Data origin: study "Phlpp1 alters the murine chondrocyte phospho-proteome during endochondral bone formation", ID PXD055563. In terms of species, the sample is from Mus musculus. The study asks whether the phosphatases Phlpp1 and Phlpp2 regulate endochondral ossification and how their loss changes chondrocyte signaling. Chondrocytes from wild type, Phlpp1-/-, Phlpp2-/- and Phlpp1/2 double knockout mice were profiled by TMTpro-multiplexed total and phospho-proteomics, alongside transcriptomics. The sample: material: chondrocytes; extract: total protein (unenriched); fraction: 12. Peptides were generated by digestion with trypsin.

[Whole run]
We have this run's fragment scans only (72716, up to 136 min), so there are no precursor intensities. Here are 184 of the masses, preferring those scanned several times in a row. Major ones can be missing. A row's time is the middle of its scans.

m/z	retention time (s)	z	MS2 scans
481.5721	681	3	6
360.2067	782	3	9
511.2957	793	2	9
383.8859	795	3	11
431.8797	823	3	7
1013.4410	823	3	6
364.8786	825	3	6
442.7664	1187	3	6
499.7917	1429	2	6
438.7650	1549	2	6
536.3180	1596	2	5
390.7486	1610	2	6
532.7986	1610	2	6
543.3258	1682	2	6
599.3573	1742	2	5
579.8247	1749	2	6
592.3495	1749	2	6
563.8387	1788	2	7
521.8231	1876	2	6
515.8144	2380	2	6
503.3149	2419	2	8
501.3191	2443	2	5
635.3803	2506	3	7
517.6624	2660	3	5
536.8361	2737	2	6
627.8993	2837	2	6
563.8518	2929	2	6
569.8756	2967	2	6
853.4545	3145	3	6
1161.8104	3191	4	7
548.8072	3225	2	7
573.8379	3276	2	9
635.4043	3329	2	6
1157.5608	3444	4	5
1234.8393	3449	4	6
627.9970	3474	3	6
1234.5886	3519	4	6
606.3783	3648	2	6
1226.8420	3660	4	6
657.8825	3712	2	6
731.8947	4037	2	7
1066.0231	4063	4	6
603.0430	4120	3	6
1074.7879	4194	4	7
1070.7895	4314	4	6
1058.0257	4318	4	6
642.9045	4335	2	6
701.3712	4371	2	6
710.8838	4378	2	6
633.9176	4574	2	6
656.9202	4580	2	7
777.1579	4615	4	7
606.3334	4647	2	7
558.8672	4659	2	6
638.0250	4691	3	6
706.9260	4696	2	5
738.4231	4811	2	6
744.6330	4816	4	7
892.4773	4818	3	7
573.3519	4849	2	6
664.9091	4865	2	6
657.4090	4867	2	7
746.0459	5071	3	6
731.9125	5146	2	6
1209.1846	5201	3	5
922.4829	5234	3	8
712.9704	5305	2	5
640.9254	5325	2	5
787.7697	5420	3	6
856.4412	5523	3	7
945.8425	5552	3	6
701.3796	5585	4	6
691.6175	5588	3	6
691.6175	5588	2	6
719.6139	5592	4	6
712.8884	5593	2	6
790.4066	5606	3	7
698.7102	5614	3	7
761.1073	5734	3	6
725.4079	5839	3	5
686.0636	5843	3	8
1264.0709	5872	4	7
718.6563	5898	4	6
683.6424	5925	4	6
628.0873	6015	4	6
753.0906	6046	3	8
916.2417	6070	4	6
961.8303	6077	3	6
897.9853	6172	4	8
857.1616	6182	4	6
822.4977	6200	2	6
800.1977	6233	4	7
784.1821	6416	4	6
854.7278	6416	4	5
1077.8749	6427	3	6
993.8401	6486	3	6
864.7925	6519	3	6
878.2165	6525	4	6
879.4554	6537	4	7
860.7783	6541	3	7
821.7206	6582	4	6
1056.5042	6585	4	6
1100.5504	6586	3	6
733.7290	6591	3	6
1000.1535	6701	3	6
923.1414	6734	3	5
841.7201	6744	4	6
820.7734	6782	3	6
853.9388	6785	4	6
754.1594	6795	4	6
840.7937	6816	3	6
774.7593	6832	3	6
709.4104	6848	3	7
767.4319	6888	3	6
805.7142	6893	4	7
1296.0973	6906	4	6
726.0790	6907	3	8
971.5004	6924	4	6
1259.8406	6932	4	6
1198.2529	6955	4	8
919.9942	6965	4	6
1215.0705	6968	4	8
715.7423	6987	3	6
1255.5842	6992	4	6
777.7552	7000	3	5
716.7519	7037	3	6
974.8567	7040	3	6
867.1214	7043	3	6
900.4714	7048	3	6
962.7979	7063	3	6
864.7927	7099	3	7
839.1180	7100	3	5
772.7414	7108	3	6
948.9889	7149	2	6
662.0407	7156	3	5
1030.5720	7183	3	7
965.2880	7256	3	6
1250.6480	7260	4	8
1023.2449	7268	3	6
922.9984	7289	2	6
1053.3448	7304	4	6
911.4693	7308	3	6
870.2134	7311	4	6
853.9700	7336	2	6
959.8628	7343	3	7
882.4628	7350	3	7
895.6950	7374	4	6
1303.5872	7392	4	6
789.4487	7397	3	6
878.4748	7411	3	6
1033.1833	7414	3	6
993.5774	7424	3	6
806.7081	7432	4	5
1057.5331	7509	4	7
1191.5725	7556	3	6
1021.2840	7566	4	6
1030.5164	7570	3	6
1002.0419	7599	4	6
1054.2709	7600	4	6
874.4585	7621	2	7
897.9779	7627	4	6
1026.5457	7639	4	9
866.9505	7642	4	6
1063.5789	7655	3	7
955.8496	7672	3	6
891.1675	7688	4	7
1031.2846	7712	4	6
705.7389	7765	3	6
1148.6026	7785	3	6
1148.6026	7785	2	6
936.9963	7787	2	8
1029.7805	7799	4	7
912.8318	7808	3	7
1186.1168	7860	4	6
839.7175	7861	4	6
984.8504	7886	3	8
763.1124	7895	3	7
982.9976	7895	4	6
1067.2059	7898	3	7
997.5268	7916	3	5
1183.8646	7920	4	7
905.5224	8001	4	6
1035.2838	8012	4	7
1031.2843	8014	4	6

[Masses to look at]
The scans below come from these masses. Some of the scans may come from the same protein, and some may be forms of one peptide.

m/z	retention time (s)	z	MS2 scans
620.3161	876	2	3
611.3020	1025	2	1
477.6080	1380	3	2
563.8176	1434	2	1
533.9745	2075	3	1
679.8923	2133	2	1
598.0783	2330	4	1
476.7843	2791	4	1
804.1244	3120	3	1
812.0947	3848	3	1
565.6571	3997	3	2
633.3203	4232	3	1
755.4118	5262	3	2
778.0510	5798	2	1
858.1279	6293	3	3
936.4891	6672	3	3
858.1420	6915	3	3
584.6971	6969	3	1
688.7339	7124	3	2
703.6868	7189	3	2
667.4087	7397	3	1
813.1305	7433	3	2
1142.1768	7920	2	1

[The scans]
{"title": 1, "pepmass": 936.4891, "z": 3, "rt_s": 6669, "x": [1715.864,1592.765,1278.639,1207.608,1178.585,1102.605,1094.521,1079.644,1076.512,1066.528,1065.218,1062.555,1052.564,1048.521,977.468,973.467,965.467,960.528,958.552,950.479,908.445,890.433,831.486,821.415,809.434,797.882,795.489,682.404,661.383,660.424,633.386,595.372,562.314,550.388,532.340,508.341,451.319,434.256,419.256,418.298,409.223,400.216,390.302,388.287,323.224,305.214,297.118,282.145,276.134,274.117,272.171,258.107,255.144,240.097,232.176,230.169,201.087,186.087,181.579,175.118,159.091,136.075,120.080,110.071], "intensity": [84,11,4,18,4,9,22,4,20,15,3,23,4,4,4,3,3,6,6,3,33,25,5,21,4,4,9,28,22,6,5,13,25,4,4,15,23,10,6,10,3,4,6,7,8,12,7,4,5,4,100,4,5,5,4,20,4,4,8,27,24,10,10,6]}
Candidates: {"[+304.2071]-EQVC[+57.0215]SWLAEQGLGSYLSSGK[+304.2071]": "secure, 99%"}
Protein: Liprin-beta-1 (Ppfibp1, Q8C8U0)
Assigned peaks:
y1 +K[+304.2071]: 451.32
y2 +G: 508.34
y3 +S: 595.37
y4 +S: 682.40
y5 +L: 795.49
y6 +Y: 958.55
y8 +GS: 1102.61
b1 +[+304.2071]-E: 434.26
b2 +Q: 562.31
b3 +V: 661.38
b4 +C[+57.0215]: 821.42
b5 +S: 908.45
b6 +W: 1094.52
b7 +L: 1207.61
b8 +A: 1278.64
b11 +EQG: 1592.77
b5-H2O: 890.43
b6-H2O: 1076.51
a3: 633.39
a6: 1066.53
int QG: 186.09
int AE: 201.09
int EQ-H2O: 240.10
int EQ: 258.11
int SW: 274.12
imm. Y: 136.08
imm. W: 159.09
whole tag: 305.21

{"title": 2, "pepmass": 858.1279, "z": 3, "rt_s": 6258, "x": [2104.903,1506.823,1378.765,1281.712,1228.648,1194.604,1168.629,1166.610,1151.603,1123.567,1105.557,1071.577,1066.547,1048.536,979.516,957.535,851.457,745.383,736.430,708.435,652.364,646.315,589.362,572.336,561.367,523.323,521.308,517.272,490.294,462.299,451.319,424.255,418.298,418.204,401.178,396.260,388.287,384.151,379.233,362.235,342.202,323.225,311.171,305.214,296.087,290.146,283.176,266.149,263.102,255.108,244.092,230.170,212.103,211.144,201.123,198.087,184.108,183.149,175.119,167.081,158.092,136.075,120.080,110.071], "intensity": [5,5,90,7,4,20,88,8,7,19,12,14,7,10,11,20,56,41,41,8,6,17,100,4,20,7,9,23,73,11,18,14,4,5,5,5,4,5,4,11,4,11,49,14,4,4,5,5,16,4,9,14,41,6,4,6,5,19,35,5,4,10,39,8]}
Candidates: {"[+304.2071]-GQVFDQSGAPLPNVIVEVQDR": "secure, 99%"}
Protein: Carboxypeptidase M (Cpm, Q80V42)
Assigned peaks:
y1 +R: 175.12
y2 +D: 290.15
y3 +Q: 418.20
y4 +V: 517.27
y5 +E: 646.32
y6 +V: 745.38
y8 +VI: 957.54
y9 +N: 1071.58
y10 +P: 1168.63
y11 +L: 1281.71
y12 +P: 1378.77
y14 +GA: 1506.82
b1 +[+304.2071]-G: 362.24
b2 +Q: 490.29
b3 +V: 589.36
b4 +F: 736.43
b5 +D: 851.46
b6 +Q: 979.52
b7 +S: 1066.55
b8 +G: 1123.57
b9 +A: 1194.60
y1-NH3: 158.09
y3-NH3: 401.18
y10-NH3: 1151.60
b3-NH3: 572.34
b7-H2O: 1048.54
b8-H2O: 1105.56
a2: 462.30
a3: 561.37
a4: 708.44
a9: 1166.61
int PL-CO: 183.15
int PN-CO: 184.11
int PL: 211.14
int PN: 212.10
int DQ: 244.09
int FD: 263.10
int PNV: 311.17
int IVE: 342.20
int APLP: 379.23
int LPNV: 424.26
int PLPNV: 521.31
int PNVIV: 523.32
int PNVIVE: 652.36
imm. F: 120.08
whole tag: 305.21

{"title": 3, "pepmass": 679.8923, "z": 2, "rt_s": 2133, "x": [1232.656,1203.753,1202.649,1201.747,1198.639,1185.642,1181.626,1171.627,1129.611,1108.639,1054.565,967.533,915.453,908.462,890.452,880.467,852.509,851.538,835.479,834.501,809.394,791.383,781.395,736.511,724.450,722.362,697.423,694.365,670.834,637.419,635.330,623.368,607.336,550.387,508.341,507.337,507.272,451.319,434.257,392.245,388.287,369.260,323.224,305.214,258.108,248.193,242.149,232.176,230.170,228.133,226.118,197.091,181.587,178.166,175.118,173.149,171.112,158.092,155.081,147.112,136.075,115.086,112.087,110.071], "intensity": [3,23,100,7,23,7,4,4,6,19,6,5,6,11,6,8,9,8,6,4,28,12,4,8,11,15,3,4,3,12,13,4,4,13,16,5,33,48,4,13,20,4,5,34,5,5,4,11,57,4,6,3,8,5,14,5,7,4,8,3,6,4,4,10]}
Candidates: {"[+304.2071]-SDQSSVK[+304.2071]": "secure, 99%"}
Protein: 3'-5' RNA helicase YTHDC2 (Ythdc2, B2RR83)
Assigned peaks:
y1 +K[+304.2071]: 451.32
y2 +V: 550.39
y3 +S: 637.42
y4 +S: 724.45
y5 +Q: 852.51
y6 +D: 967.53
b1 +[+304.2071]-S: 392.25
b2 +D: 507.27
b3 +Q: 635.33
b4 +S: 722.36
b5 +S: 809.39
b6 +V: 908.46
y5-H2O: 834.50
y5-NH3: 835.48
b5-H2O: 791.38
b6-H2O: 890.45
a3: 607.34
a4: 694.37
a5: 781.40
a6: 880.47
whole tag: 305.21

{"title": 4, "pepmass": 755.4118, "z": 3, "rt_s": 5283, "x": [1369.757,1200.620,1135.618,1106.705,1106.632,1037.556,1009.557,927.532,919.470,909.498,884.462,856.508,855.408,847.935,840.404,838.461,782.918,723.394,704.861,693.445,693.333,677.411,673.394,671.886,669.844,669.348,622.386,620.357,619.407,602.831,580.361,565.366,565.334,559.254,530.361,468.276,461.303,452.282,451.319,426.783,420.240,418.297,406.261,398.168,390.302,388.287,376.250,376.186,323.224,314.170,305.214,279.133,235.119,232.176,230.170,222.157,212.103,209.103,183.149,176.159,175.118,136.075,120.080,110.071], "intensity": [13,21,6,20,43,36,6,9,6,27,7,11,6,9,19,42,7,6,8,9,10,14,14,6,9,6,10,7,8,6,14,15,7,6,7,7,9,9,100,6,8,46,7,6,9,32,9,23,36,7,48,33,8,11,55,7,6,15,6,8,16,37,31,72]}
Candidates: {"[+304.2071]-LFGTDAQYHAYIEK[+304.2071]": "secure, 99%"}
Protein: Methylsterol monooxygenase 1 (Msmo1, Q9CRA4)
Assigned peaks:
y1 +K[+304.2071]: 451.32
y2 +E: 580.36
y3 +I: 693.45
y4 +Y: 856.51
b1 +[+304.2071]-L: 418.30
b2 +F: 565.37
b3 +G: 622.39
b5 +TD: 838.46
b6 +A: 909.50
b7 +Q: 1037.56
b8 +Y: 1200.62
b9++ +H: 669.35
b10++ +A: 704.86
y4-NH3++: 420.24
a1: 390.30
a7: 1009.56
int HA: 209.10
imm. H: 110.07
imm. F: 120.08
imm. Y: 136.08
whole tag: 305.21
b9++ 13C: 669.84

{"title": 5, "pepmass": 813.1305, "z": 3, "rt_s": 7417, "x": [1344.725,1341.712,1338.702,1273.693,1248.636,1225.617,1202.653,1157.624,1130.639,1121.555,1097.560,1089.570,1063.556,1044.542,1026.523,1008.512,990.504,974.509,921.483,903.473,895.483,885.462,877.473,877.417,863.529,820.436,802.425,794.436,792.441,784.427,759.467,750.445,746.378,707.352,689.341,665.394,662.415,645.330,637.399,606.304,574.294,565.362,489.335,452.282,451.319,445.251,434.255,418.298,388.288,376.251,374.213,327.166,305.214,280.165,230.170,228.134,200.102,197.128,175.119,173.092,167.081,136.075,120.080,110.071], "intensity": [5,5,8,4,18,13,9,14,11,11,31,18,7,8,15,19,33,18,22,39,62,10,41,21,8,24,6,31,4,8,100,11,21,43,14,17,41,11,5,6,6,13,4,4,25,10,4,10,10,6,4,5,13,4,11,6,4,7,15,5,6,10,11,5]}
Candidates: {"[+304.2071]-FNVETMAQLLNIPPNK[+304.2071]": "secure, 99%"}
Protein: Liprin-beta-1 (Ppfibp1, Q8C8U0)
Assigned peaks:
y1 +K[+304.2071]: 451.32
y2 +N: 565.36
y3 +P: 662.42
y4 +P: 759.47
b1 +[+304.2071]-F: 452.28
b3 +NV: 665.39
b4 +E: 794.44
b5 +T: 895.48
b6 +M: 1026.52
b7 +A: 1097.56
b8 +Q: 1225.62
b9 +L: 1338.70
b5-H2O: 877.47
b6-H2O: 1008.51
a3: 637.40
int AQ: 200.10
int LN: 228.13
imm. F: 120.08
whole tag: 305.21

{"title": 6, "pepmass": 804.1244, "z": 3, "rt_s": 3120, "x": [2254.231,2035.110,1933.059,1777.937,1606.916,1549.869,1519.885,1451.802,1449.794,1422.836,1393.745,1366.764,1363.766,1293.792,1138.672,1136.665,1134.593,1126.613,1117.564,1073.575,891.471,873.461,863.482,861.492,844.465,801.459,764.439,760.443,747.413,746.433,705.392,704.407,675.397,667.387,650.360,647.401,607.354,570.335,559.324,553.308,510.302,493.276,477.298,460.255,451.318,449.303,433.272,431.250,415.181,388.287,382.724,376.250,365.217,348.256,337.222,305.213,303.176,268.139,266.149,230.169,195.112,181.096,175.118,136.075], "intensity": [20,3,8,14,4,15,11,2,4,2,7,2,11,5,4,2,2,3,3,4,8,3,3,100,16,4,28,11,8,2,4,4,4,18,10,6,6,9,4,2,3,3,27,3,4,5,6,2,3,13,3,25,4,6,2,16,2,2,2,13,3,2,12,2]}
Candidates: {"[+304.2071]-ATPTESPEK[+304.2071]PPPPAVQR": "secure, 99%"}
Protein: Uncharacterized protein C1orf198 homolog (Q8C3W1)
Assigned peaks:
y1 +R: 175.12
y2 +Q: 303.18
y5 +PAV: 570.34
y6 +P: 667.39
y7 +P: 764.44
y7++: 382.72
y8 +P: 861.49
y8++: 431.25
y9 +K[+304.2071]: 1293.79
y9++: 647.40
y10 +E: 1422.84
y11 +P: 1519.89
y11++: 760.44
y12 +S: 1606.92
y16: 2035.11
b1 +[+304.2071]-A: 376.25
b2 +T: 477.30
b4 +PT: 675.40
b6 +ES: 891.47
b8 +PE: 1117.56
b9 +K[+304.2071]: 1549.87
y5-NH3: 553.31
y6-NH3: 650.36
y7-NH3: 747.41
y8-NH3: 844.47
b6-H2O: 873.46
b11-H2O++: 863.48
a1: 348.26
a2: 449.30
int PP: 195.11
int PPA: 266.15
int PPAV: 365.22
int PTES: 415.18
int PPPPA: 460.26
int PPAVQ: 493.28
int PPPPAV: 559.32
int SPEK[+304.2071]: 746.43
whole tag: 305.21

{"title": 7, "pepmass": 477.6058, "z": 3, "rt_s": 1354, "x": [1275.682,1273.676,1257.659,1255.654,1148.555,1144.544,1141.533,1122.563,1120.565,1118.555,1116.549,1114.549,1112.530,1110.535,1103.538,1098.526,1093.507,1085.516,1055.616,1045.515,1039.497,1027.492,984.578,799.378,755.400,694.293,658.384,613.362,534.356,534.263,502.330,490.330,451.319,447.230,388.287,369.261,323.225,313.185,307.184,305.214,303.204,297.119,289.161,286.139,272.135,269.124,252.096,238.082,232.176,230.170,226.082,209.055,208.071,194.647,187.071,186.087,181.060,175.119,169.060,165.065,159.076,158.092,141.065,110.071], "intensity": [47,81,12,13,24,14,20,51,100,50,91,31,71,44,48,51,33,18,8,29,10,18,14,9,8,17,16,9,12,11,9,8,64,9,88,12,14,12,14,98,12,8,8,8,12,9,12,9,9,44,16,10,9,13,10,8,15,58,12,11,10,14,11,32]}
Candidates: {"[+304.2071]-K[+304.2071]C[+57.0215]SASNR": "probable, 90%"}
Protein: Small ribosomal subunit protein eS21 (Rps21, Q9CQR2)
Assigned peaks:
y1 +R: 175.12
y2 +N: 289.16
y4 +AS: 447.23
y5 +S: 534.26
y6 +C[+57.0215]: 694.29
b1++ +[+304.2071]-K[+304.2071]: 369.26
b3 +C[+57.0215]S: 984.58
b4 +A: 1055.62
y1-NH3: 158.09
y2-NH3: 272.14
whole tag: 305.21

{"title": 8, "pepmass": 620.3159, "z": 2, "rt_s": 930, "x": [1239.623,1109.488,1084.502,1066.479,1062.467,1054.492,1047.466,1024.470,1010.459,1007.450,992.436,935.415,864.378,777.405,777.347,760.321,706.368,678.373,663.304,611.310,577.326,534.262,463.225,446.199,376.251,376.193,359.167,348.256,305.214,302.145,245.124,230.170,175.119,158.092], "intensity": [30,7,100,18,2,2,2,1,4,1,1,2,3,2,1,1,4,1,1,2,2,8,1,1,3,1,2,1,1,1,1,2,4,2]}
Candidates: {"[+304.2071]-ASNEASGGSR": "secure, 99%"}
Protein: Armadillo repeat containing, X-linked 4 (Armcx4, E9PWM3)
Assigned peaks:
y1 +R: 175.12
y4 +GGS: 376.19
y5 +S: 463.23
y6 +A: 534.26
y7 +E: 663.30
y8 +N: 777.35
y9 +S: 864.38
b1 +[+304.2071]-A: 376.25
b3 +SN: 577.33
b4 +E: 706.37
b5 +A: 777.41
y1-NH3: 158.09
y2-NH3: 245.12
y3-NH3: 302.15
y4-NH3: 359.17
y5-NH3: 446.20
y8-NH3: 760.32
a1: 348.26
a4: 678.37
precursor-H2O++: 611.31
precursor: 1239.62
whole tag: 305.21

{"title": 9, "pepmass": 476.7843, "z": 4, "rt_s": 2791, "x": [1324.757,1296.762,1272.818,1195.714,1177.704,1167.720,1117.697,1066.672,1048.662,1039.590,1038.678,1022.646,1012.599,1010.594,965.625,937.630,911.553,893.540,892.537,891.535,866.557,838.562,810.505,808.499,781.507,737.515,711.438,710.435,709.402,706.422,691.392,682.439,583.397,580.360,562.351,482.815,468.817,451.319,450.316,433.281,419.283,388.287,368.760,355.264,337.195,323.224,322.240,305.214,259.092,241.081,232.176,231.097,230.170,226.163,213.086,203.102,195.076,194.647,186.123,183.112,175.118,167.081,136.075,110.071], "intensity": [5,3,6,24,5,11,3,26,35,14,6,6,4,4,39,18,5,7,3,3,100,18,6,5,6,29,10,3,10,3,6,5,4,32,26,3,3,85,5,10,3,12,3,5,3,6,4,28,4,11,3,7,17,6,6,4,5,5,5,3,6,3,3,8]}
Candidates: {"[+304.2071]-K[+304.2071]EVTEEEK[+304.2071]": "secure, 99%"}
Protein: Histone deacetylase 1 (Hdac1, O09106)
Assigned peaks:
y1 +K[+304.2071]: 451.32
y1++: 226.16
y2 +E: 580.36
y3 +E: 709.40
b1 +[+304.2071]-K[+304.2071]: 737.52
b2 +E: 866.56
b3 +V: 965.63
b4 +T: 1066.67
b5 +E: 1195.71
b6 +E: 1324.76
y2-H2O: 562.35
y3-H2O: 691.39
b4-H2O: 1048.66
b5-H2O: 1177.70
a2: 838.56
a3: 937.63
a4: 1038.68
a5: 1167.72
a6: 1296.76
int TE-CO: 203.10
int TE-H2O: 213.09
int TE: 231.10
int EE-H2O: 241.08
int EE: 259.09
whole tag: 305.21

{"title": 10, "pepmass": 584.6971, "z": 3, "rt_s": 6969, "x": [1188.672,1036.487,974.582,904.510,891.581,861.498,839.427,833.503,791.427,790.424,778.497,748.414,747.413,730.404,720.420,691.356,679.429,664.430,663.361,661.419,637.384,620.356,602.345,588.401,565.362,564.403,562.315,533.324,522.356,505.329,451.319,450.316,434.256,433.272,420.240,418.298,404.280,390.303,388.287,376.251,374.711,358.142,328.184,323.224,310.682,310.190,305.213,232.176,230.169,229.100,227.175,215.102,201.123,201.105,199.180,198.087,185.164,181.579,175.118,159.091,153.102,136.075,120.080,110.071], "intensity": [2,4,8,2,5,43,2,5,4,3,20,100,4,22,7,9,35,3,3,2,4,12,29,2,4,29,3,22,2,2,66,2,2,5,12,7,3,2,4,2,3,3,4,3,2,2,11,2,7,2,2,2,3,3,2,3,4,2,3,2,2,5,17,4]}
Candidates: {"[+304.2071]-DLSQILVDIK[+304.2071]": "uncertain, 50%", "[+304.2071]-DISQILVDIK[+304.2071]": "uncertain, 50%"}
Protein: Enhancer of polycomb homolog 1 (Epc1, Q8C9X6)
Assigned peaks under the best match:
y1 +K[+304.2071]: 451.32
y2 +I: 564.40
y3 +D: 679.43
y4 +V: 778.50
y5 +L: 891.58
b1 +[+304.2071]-D: 420.24
b2 +L: 533.32
b3 +S: 620.36
b4 +Q: 748.41
b5 +I: 861.50
b6 +L: 974.58
b8 +VD: 1188.67
y3-H2O: 661.42
b3-H2O: 602.35
b4-H2O: 730.40
a2: 505.33
a4: 720.42
a5: 833.50
int IL-CO: 199.18
int LS: 201.12
int VD: 215.10
int IL: 227.18
int LVD: 328.18
whole tag: 305.21

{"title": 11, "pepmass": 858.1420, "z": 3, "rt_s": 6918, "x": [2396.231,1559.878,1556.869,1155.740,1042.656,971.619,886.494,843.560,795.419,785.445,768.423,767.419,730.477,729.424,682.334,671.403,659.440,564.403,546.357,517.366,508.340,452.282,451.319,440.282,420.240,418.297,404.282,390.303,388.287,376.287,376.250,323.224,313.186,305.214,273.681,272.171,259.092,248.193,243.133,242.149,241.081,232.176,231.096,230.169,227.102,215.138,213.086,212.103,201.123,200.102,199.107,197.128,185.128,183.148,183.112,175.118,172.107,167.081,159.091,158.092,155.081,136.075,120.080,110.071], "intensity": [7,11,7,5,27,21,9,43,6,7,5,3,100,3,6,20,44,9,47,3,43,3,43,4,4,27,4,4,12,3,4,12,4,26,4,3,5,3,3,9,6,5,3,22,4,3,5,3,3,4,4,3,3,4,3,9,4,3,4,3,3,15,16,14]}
Candidates: {"[+304.2071]-LQLALQALGSEEETNYGK[+304.2071]": "secure, 99%"}
Protein: Liprin-beta-1 (Ppfibp1, Q8C8U0)
Assigned peaks:
y1 +K[+304.2071]: 451.32
y2 +G: 508.34
y3 +Y: 671.40
y4 +N: 785.45
y5 +T: 886.49
b1 +[+304.2071]-L: 418.30
b2 +Q: 546.36
b3 +L: 659.44
b4 +A: 730.48
b5 +L: 843.56
b6 +Q: 971.62
b7 +A: 1042.66
b8 +L: 1155.74
y4-NH3: 768.42
a1: 390.30
int QA-CO: 172.11
int LA: 185.13
int QA: 200.10
int ET-H2O: 213.09
int ET: 231.10
int EE-H2O: 241.08
int QL: 242.15
int EE: 259.09
int QLA: 313.19
imm. Y: 136.08
whole tag: 305.21

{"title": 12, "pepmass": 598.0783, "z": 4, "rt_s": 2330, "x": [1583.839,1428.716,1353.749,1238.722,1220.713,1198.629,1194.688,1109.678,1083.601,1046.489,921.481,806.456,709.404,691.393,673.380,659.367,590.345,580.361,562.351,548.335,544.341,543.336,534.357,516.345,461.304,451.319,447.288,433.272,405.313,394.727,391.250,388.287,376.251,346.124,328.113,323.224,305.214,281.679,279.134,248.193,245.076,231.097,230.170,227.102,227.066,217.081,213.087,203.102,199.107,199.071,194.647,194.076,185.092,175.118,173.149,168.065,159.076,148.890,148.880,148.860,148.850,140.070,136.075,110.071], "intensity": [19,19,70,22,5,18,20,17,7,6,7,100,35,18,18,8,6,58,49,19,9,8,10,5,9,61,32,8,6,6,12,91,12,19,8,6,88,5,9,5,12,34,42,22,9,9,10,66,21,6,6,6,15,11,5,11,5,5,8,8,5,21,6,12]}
Candidates: {"TEDEK[+304.2071]EK[+304.2071]DPEEK[+304.2071]": "secure, 99%"}
Protein: Histone deacetylase 1 (Hdac1, O09106)
Assigned peaks:
y1 +K[+304.2071]: 451.32
y2 +E: 580.36
y3 +E: 709.40
y4 +P: 806.46
y5 +D: 921.48
b2 +TE: 231.10
b3 +D: 346.12
b8: 1583.84
y2-H2O: 562.35
y2-H2O++: 281.68
y3-H2O: 691.39
y4-H2O++: 394.73
b2-H2O: 213.09
b3-H2O: 328.11
a2: 203.10
int K[+304.2071]EK[+304.2071]D: 1109.68
whole tag: 305.21

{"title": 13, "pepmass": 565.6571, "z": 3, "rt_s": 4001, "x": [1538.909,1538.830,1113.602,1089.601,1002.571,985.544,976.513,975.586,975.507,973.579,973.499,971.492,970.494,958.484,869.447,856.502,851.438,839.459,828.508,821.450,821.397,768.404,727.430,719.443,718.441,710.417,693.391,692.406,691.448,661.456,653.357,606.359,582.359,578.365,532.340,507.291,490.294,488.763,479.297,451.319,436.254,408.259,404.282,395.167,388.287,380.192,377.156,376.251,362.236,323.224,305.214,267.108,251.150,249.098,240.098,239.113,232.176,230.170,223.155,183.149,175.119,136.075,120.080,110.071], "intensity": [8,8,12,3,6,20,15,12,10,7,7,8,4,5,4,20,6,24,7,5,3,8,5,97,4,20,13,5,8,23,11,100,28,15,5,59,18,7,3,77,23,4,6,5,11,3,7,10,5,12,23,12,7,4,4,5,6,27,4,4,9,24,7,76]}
Candidates: {"[+304.2071]-MAVLHEQMK[+304.2071]": "secure, 99%"}
Protein: Nuclear autoantigenic sperm protein (Nasp, Q99MD9)
Assigned peaks:
y1 +K[+304.2071]: 451.32
y2 +M: 582.36
y3 +Q: 710.42
y4 +E: 839.46
y5 +H: 976.51
y5++: 488.76
y6 +L: 1089.60
b1 +[+304.2071]-M: 436.25
b2 +A: 507.29
b3 +V: 606.36
b4 +L: 719.44
b5 +H: 856.50
b6 +E: 985.54
b7 +Q: 1113.60
y3-H2O: 692.41
y3-NH3: 693.39
y4-H2O: 821.45
a1: 408.26
a2: 479.30
a3: 578.37
a4: 691.45
a5: 828.51
int LH-CO: 223.16
int HE-CO: 239.11
int HE-H2O: 249.10
int LH: 251.15
int HE: 267.11
int HEQ-H2O: 377.16
int LHE: 380.19
int HEQ: 395.17
imm. H: 110.07
whole tag: 305.21

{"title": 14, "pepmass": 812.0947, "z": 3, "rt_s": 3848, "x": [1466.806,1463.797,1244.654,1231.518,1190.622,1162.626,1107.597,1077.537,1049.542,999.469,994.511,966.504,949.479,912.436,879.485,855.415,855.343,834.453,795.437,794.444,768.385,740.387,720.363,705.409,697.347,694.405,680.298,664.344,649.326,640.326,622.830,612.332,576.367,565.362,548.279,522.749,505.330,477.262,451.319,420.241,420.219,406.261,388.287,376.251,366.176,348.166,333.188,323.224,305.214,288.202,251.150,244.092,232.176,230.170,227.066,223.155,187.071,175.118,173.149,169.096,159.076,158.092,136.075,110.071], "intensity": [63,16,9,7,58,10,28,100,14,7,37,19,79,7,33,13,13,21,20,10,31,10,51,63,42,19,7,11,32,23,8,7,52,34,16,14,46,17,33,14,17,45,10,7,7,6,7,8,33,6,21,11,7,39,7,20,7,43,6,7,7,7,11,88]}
Candidates: {"[+304.2071]-TVAEEDQLHLDGQENK[+304.2071]": "secure, 99%"}
Protein: Nuclear envelope pore membrane protein POM 121 (Pom121, Q8K3Z9)
Assigned peaks:
y1 +K[+304.2071]: 451.32
y2 +N: 565.36
y3 +E: 694.41
y5 +GQ: 879.49
y6 +D: 994.51
y7 +L: 1107.60
y8 +H: 1244.65
y8++: 622.83
b1 +[+304.2071]-T: 406.26
b2 +V: 505.33
b3 +A: 576.37
b4 +E: 705.41
b5 +E: 834.45
b6 +D: 949.48
b7 +Q: 1077.54
b8 +L: 1190.62
b9++ +H: 664.34
a7: 1049.54
a8: 1162.63
int LH-CO: 223.16
int DQ: 244.09
int LH: 251.15
int HLD: 366.18
imm. H: 110.07
whole tag: 305.21

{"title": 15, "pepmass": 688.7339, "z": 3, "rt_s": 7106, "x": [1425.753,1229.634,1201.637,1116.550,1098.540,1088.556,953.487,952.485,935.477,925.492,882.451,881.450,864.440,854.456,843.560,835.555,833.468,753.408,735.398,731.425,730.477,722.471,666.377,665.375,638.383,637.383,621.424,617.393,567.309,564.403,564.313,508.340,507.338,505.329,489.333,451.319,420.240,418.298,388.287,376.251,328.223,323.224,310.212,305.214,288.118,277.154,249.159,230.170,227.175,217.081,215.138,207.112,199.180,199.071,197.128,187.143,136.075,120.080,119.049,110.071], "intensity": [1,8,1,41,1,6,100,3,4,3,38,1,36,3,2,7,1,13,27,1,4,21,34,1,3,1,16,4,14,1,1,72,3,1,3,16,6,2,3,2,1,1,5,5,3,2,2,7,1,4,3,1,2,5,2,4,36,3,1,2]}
Candidates: {"[+304.2071]-DFVSEAYLITLGK[+304.2071]": "uncertain, 60%", "[+304.2071]-DFVSEAYLLTLGK[+304.2071]": "outside chance, 35%"}
Protein: Cytoplasmic FMR1-interacting protein 1 (Cyfip1, Q7TMB8) (or a close relative)
Assigned peaks under the best match:
y1 +K[+304.2071]: 451.32
y2 +G: 508.34
y3 +L: 621.42
y4 +T: 722.47
y5 +I: 835.56
b1 +[+304.2071]-D: 420.24
b2 +F: 567.31
b3 +V: 666.38
b4 +S: 753.41
b5 +E: 882.45
b6 +A: 953.49
b7 +Y: 1116.55
b8 +L: 1229.63
b4-H2O: 735.40
b5-H2O: 864.44
b6-H2O: 935.48
b7-H2O: 1098.54
b10-H2O: 1425.75
a3: 638.38
a5: 854.46
a6: 925.49
a7: 1088.56
a8: 1201.64
int IT-CO: 187.14
int IT-H2O: 197.13
int SE-H2O: 199.07
int LI-CO: 199.18
int IT: 215.14
int SE: 217.08
int LI: 227.18
int YL-CO: 249.16
int YL: 277.15
int SEA: 288.12
int LIT-H2O: 310.21
int LIT: 328.22
imm. F: 120.08
imm. Y: 136.08
whole tag: 305.21
Another precursor seems to contribute: [+304.2071]-ALQLLQMYYEGK[+304.2071] [z=3] - b2 489.33, b3 617.39, y3 637.38, b4 730.48, b5 843.56

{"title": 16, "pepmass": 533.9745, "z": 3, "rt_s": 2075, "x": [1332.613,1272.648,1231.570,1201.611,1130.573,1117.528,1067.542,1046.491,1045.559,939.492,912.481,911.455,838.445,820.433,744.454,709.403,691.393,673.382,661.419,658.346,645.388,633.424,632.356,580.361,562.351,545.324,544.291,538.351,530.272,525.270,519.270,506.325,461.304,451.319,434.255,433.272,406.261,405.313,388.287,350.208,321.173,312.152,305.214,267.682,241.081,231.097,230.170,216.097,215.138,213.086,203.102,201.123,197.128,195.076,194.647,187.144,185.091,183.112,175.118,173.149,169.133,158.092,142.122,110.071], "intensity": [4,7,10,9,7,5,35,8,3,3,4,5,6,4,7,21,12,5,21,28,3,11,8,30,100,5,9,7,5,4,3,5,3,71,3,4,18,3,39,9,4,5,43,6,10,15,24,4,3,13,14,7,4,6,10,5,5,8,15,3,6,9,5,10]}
Against scan 9, this peptide measures about 304.21 Da lighter. The peaks in common include scan 9's y1, y2 and y3. Shifted by that mass: that scan's b2 to 562.35, b3 to 661.42.
Candidates: {"K[+304.2071]EVTEEEK[+304.2071]": "probable, 90%", "[+304.2071]-KEVTEEEK[+304.2071]": "outside chance, 5%"}
Protein: Histone deacetylase 1 (Hdac1, O09106)
Assigned peaks under the best match:
y1 +K[+304.2071]: 451.32
y2 +E: 580.36
y3 +E: 709.40
y4 +E: 838.45
y5 +T: 939.49
b2 +K[+304.2071]E: 562.35
b3 +V: 661.42
y3-H2O: 691.39
y4-H2O: 820.43
b2-NH3: 545.32
b4-H2O: 744.45
a1: 405.31
a3: 633.42
whole tag: 305.21

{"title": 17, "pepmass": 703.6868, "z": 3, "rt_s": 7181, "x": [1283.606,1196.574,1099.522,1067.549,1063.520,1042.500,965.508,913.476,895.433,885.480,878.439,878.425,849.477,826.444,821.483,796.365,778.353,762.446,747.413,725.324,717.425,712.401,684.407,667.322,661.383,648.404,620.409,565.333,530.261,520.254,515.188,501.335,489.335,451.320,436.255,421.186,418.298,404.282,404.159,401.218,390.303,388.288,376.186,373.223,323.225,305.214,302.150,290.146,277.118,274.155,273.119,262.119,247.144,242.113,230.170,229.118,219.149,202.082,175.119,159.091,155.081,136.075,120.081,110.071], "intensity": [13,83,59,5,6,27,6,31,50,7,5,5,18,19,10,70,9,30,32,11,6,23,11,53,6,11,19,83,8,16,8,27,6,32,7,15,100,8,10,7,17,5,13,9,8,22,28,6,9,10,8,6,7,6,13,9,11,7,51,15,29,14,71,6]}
Candidates: {"[+304.2071]-LM[+15.9949]FNSPGFVEFVMDR": "secure, 99%"}
Protein: 26S proteasome non-ATPase regulatory subunit 5 (Psmd5, Q8BJY1)
Assigned peaks:
y1 +R: 175.12
y2 +D: 290.15
y3 +M: 421.19
y4 +V: 520.25
y5 +F: 667.32
y6 +E: 796.37
y7 +V: 895.43
y8 +F: 1042.50
y9 +G: 1099.52
y10 +P: 1196.57
y11 +S: 1283.61
b1 +[+304.2071]-L: 418.30
b2 +M[+15.9949]: 565.33
b3 +F: 712.40
b4 +N: 826.44
b5 +S: 913.48
b7 +PG: 1067.55
y2-NH3: 273.12
y3-NH3: 404.16
y6-H2O: 778.35
b2-CH4SO: 501.34
b3-CH4SO: 648.40
b4-CH4SO: 762.45
b5-CH4SO: 849.48
a1: 390.30
a3: 684.41
a5: 885.48
int PG: 155.08
int NS: 202.08
int FV-CO: 219.15
int VE: 229.12
int SPG: 242.11
int FV: 247.14
int FN: 262.12
int EF: 277.12
int PGF: 302.15
int FVE: 376.19
int PGFV: 401.22
int PGFVE: 530.26
imm. F: 120.08
whole tag: 305.21

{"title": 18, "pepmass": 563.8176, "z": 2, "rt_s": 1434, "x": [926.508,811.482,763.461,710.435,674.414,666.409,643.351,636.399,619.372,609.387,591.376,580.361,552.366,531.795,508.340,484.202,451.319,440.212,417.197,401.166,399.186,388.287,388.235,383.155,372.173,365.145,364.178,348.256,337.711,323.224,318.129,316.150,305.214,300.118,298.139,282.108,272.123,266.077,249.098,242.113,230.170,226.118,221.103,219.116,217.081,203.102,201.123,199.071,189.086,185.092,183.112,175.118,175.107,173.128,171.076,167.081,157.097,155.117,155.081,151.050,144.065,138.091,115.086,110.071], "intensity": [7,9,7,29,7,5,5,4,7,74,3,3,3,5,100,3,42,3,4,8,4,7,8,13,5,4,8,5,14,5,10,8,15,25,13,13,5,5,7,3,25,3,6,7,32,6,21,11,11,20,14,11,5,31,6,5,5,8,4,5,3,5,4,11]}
Candidates: {"VTDTTTGK[+304.2071]": "secure, 99%"}
Protein: Nuclear envelope pore membrane protein POM 121 (Pom121, Q8K3Z9)
Assigned peaks:
y1 +K[+304.2071]: 451.32
y2 +G: 508.34
y3 +T: 609.39
y4 +T: 710.44
y5 +T: 811.48
y6 +D: 926.51
b2 +VT: 201.12
b3 +D: 316.15
b4 +T: 417.20
y3-H2O: 591.38
b2-H2O: 183.11
b3-H2O: 298.14
b4-H2O: 399.19
a2: 173.13
int TT-CO: 175.11
int TT-H2O: 185.09
int TD-CO: 189.09
int TD-H2O: 199.07
int TT: 203.10
int TD: 217.08
int TDT-H2O: 300.12
int TDT: 318.13
whole tag: 305.21

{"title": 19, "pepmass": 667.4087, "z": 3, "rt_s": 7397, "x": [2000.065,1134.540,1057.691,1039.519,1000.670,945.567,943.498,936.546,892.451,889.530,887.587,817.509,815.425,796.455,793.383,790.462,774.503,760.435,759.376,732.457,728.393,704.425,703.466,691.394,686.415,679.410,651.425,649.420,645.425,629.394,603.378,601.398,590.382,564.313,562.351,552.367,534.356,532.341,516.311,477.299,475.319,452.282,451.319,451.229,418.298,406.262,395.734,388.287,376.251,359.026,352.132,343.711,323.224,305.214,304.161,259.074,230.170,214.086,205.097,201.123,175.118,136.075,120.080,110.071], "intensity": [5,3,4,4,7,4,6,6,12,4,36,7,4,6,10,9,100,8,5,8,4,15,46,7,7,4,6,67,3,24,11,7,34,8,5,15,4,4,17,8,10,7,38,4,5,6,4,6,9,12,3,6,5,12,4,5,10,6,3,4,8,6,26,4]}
Candidates: {"[+304.2071]-TALLAIIGFM[+15.9949]PTK[+304.2071]": "secure, 99%"}
Protein: Ubiquitin-conjugating enzyme E2 J1 (Ube2j1, Q9JJZ4)
Assigned peaks:
y1 +K[+304.2071]: 451.32
y2 +T: 552.37
y3 +P: 649.42
y4 +M[+15.9949]: 796.46
b1 +[+304.2071]-T: 406.26
b2 +A: 477.30
b3 +L: 590.38
b4 +L: 703.47
b5 +A: 774.50
b6 +I: 887.59
b7 +I: 1000.67
b8 +G: 1057.69
y2-H2O: 534.36
y4-CH4SO: 732.46
y6-CH4SO: 936.55
int GF: 205.10
int GFM[+15.9949]: 352.13
imm. F: 120.08
whole tag: 305.21

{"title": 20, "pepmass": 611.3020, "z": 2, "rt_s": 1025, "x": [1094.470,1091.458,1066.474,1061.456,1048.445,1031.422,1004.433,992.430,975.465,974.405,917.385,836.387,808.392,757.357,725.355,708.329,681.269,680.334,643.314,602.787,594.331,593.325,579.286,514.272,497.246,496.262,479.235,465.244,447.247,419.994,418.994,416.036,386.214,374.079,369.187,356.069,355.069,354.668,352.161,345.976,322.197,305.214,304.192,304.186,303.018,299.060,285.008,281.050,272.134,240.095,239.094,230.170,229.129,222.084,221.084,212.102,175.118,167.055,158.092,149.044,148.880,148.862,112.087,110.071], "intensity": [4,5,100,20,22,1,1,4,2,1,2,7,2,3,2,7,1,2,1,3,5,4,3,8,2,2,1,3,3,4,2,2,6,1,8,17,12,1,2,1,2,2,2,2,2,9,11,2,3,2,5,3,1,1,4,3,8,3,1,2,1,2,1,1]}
Candidates: {"[+304.2071]-C[+57.0215]NEQPNR": "secure, 99%"}
Protein: Cytoplasmic FMR1-interacting protein 1 (Cyfip1, Q7TMB8) (or a close relative)
Assigned peaks:
y1 +R: 175.12
y3 +PN: 386.21
y4 +Q: 514.27
y5 +E: 643.31
y6 +N: 757.36
b1 +[+304.2071]-C[+57.0215]: 465.24
b2 +N: 579.29
b3 +E: 708.33
b4 +Q: 836.39
y1-NH3: 158.09
y2-NH3: 272.13
y3-NH3: 369.19
y4-H2O: 496.26
y4-NH3: 497.25
a3: 680.33
a4: 808.39
precursor-NH3++: 602.79
imm. R-NH3: 112.09
whole tag: 305.21

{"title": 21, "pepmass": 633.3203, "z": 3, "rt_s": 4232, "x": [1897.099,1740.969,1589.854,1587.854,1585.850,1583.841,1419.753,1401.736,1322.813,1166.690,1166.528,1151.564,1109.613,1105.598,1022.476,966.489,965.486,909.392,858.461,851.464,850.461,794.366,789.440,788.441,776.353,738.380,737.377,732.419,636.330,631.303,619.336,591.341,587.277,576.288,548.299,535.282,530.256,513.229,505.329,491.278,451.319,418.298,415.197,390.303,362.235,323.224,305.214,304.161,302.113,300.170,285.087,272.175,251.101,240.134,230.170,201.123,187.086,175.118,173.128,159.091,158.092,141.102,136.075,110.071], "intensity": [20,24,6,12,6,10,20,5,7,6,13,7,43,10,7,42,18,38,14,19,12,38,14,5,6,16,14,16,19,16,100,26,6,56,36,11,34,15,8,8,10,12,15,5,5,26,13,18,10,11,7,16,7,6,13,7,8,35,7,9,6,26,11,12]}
Candidates: {"[+304.2071]-GEGAIGSLDYTPEER": "secure, 99%"}
Protein: Ubiquitin-conjugating enzyme E2 J1 (Ube2j1, Q9JJZ4)
Assigned peaks:
y1 +R: 175.12
y2 +E: 304.16
y4 +PE: 530.26
y5 +T: 631.30
y6 +Y: 794.37
y7 +D: 909.39
y8 +L: 1022.48
y10 +GS: 1166.53
b1 +[+304.2071]-G: 362.24
b2 +E: 491.28
b3 +G: 548.30
b4 +A: 619.34
b5 +I: 732.42
b6 +G: 789.44
y1-NH3: 158.09
y3-H2O: 415.20
y4-NH3: 513.23
y6-H2O: 776.35
b7-H2O: 858.46
a4: 591.34
int SL-CO: 173.13
int SL: 201.12
imm. Y: 136.08
whole tag: 305.21

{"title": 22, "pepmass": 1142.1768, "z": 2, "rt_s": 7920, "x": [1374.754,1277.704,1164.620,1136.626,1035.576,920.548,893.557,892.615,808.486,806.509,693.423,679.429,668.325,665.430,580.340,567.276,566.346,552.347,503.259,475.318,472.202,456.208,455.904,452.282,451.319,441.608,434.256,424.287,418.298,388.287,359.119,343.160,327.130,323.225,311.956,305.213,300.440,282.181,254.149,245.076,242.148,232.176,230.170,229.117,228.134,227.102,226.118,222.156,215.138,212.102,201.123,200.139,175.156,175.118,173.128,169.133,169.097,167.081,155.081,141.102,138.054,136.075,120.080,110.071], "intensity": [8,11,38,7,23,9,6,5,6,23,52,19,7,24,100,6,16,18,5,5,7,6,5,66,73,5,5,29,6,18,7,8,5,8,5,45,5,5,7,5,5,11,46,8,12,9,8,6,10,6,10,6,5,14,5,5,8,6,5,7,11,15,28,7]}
Candidates: {"[+304.2071]-FQILNDEIITILDK[+304.2071]": "secure, 99%"}
Protein: Cytoplasmic FMR1-interacting protein 1 (Cyfip1, Q7TMB8)
Assigned peaks:
y1 +K[+304.2071]: 451.32
y2 +D: 566.35
y3 +L: 679.43
y5 +TI: 893.56
b1 +[+304.2071]-F: 452.28
b2 +Q: 580.34
b3 +I: 693.42
b4 +L: 806.51
b5 +N: 920.55
b6 +D: 1035.58
b7 +E: 1164.62
b8 +I: 1277.70
a1: 424.29
a2: 552.35
a3: 665.43
a7: 1136.63
int LN-CO: 200.14
int LD-CO: 201.12
int IT: 215.14
int LN: 228.13
int LD: 229.12
int QI: 242.15
int DE: 245.08
int LND: 343.16
int NDE: 359.12
int LNDE: 472.20
imm. F: 120.08
whole tag: 305.21

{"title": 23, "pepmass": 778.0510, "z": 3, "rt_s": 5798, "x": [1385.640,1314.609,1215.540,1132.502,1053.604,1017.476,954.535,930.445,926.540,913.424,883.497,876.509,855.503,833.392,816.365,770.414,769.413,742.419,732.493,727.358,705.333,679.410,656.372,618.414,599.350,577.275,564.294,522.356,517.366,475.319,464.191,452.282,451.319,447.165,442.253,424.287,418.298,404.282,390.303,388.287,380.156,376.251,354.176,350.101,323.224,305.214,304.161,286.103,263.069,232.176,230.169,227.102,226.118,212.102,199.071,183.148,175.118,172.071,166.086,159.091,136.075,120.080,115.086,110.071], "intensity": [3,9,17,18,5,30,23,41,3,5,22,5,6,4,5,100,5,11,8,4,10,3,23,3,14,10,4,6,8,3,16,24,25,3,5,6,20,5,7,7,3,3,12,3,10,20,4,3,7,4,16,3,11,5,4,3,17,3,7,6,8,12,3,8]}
Candidates: {"[+304.2071]-FFGNLAVM[+15.9949]DSPQQIC[+57.0215]ER": "secure, 99%"}
Protein: 26S proteasome non-ATPase regulatory subunit 5 (Psmd5, Q8BJY1)
Assigned peaks:
y1 +R: 175.12
y2 +E: 304.16
y3 +C[+57.0215]: 464.19
y4 +I: 577.28
y5 +Q: 705.33
y6 +Q: 833.39
y7 +P: 930.45
y8 +S: 1017.48
y9 +D: 1132.50
b1 +[+304.2071]-F: 452.28
b2 +F: 599.35
b3 +G: 656.37
b4 +N: 770.41
b5 +L: 883.50
b6 +A: 954.54
b7 +V: 1053.60
y3-NH3: 447.17
y6-NH3: 816.37
y7-NH3: 913.42
y10-CH4SO: 1215.54
y11-CH4SO: 1314.61
y12-CH4SO: 1385.64
a1: 424.29
a4: 742.42
a5: 855.50
a6: 926.54
int GN: 172.07
int PQ: 226.12
int M[+15.9949]D: 263.07
int M[+15.9949]DS: 350.10
int PQQ: 354.18
imm. F: 120.08
whole tag: 305.21

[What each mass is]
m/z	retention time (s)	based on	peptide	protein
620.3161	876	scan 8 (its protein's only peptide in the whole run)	[+304.2071]-ASNEASGGSR	Armcx4 (rests on one peptide)
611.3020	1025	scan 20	[+304.2071]-C[+57.0215]NEQPNR	Cyfip1 (or a close relative)
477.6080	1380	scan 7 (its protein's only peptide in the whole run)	[+304.2071]-K[+304.2071]C[+57.0215]SASNR	Rps21 (rests on one peptide)
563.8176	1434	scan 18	VTDTTTGK[+304.2071]	Pom121
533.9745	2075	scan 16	K[+304.2071]EVTEEEK[+304.2071] (site uncertain)	Hdac1
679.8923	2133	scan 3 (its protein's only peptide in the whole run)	[+304.2071]-SDQSSVK[+304.2071]	Ythdc2 (rests on one peptide)
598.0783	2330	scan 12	TEDEK[+304.2071]EK[+304.2071]DPEEK[+304.2071]	Hdac1
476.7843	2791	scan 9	[+304.2071]-K[+304.2071]EVTEEEK[+304.2071]	Hdac1
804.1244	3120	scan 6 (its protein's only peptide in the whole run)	[+304.2071]-ATPTESPEK[+304.2071]PPPPAVQR	Uncharacterized protein C1orf198 homolog (Q8C3W1) (rests on one peptide)
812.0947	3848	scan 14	[+304.2071]-TVAEEDQLHLDGQENK[+304.2071]	Pom121
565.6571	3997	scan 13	[+304.2071]-MAVLHEQMK[+304.2071]	Nasp
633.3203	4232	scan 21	[+304.2071]-GEGAIGSLDYTPEER	Ube2j1
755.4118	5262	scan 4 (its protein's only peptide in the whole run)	[+304.2071]-LFGTDAQYHAYIEK[+304.2071]	Msmo1 (rests on one peptide)
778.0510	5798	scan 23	[+304.2071]-FFGNLAVM[+15.9949]DSPQQIC[+57.0215]ER	Psmd5
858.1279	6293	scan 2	[+304.2071]-GQVFDQSGAPLPNVIVEVQDR	Cpm
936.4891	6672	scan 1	[+304.2071]-EQVC[+57.0215]SWLAEQGLGSYLSSGK[+304.2071]	Ppfibp1
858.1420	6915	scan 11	[+304.2071]-LQLALQALGSEEETNYGK[+304.2071]	Ppfibp1
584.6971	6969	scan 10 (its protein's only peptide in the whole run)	[+304.2071]-DLSQILVDIK[+304.2071] (I or L uncertain)	Epc1 (rests on one peptide)
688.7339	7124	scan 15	[+304.2071]-DFVSEAYLITLGK[+304.2071] (I or L uncertain)	Cyfip1 (or a close relative)
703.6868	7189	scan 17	[+304.2071]-LM[+15.9949]FNSPGFVEFVMDR	Psmd5
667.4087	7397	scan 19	[+304.2071]-TALLAIIGFM[+15.9949]PTK[+304.2071]	Ube2j1
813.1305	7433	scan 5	[+304.2071]-FNVETMAQLLNIPPNK[+304.2071]	Ppfibp1
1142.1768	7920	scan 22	[+304.2071]-FQILNDEIITILDK[+304.2071]	Cyfip1

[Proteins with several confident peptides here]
- Scans 1, 5 and 11: 3 peptides of Liprin-beta-1 (Ppfibp1, Q8C8U0). These scans cover residues 609-628, 660-677 and 803-818 of its 969 residues.
- Scans 9, 12 and 16: 2 peptides of Histone deacetylase 1 (Hdac1, O09106). These scans cover residues 445-464 of its 482 residues.
- Scans 14 and 18: 2 peptides of Nuclear envelope pore membrane protein POM 121 (Pom121, Q8K3Z9). These scans cover residues 298-313 and 455-462 of its 1200 residues.
- Scans 15, 20 and 22: 3 peptides of Cytoplasmic FMR1-interacting protein 1 (Cyfip1, Q7TMB8). These scans cover residues 98-104, 151-163 and 1211-1224 of its 1253 residues. 2 of the peptides could also come from a close relative.
- Scans 17 and 23: 2 peptides of 26S proteasome non-ATPase regulatory subunit 5 (Psmd5, Q8BJY1). These scans cover residues 276-292 and 430-444 of its 504 residues.
- Scans 19 and 21: 2 peptides of Ubiquitin-conjugating enzyme E2 J1 (Ube2j1, Q9JJZ4). These scans cover residues 110-137 of its 318 residues.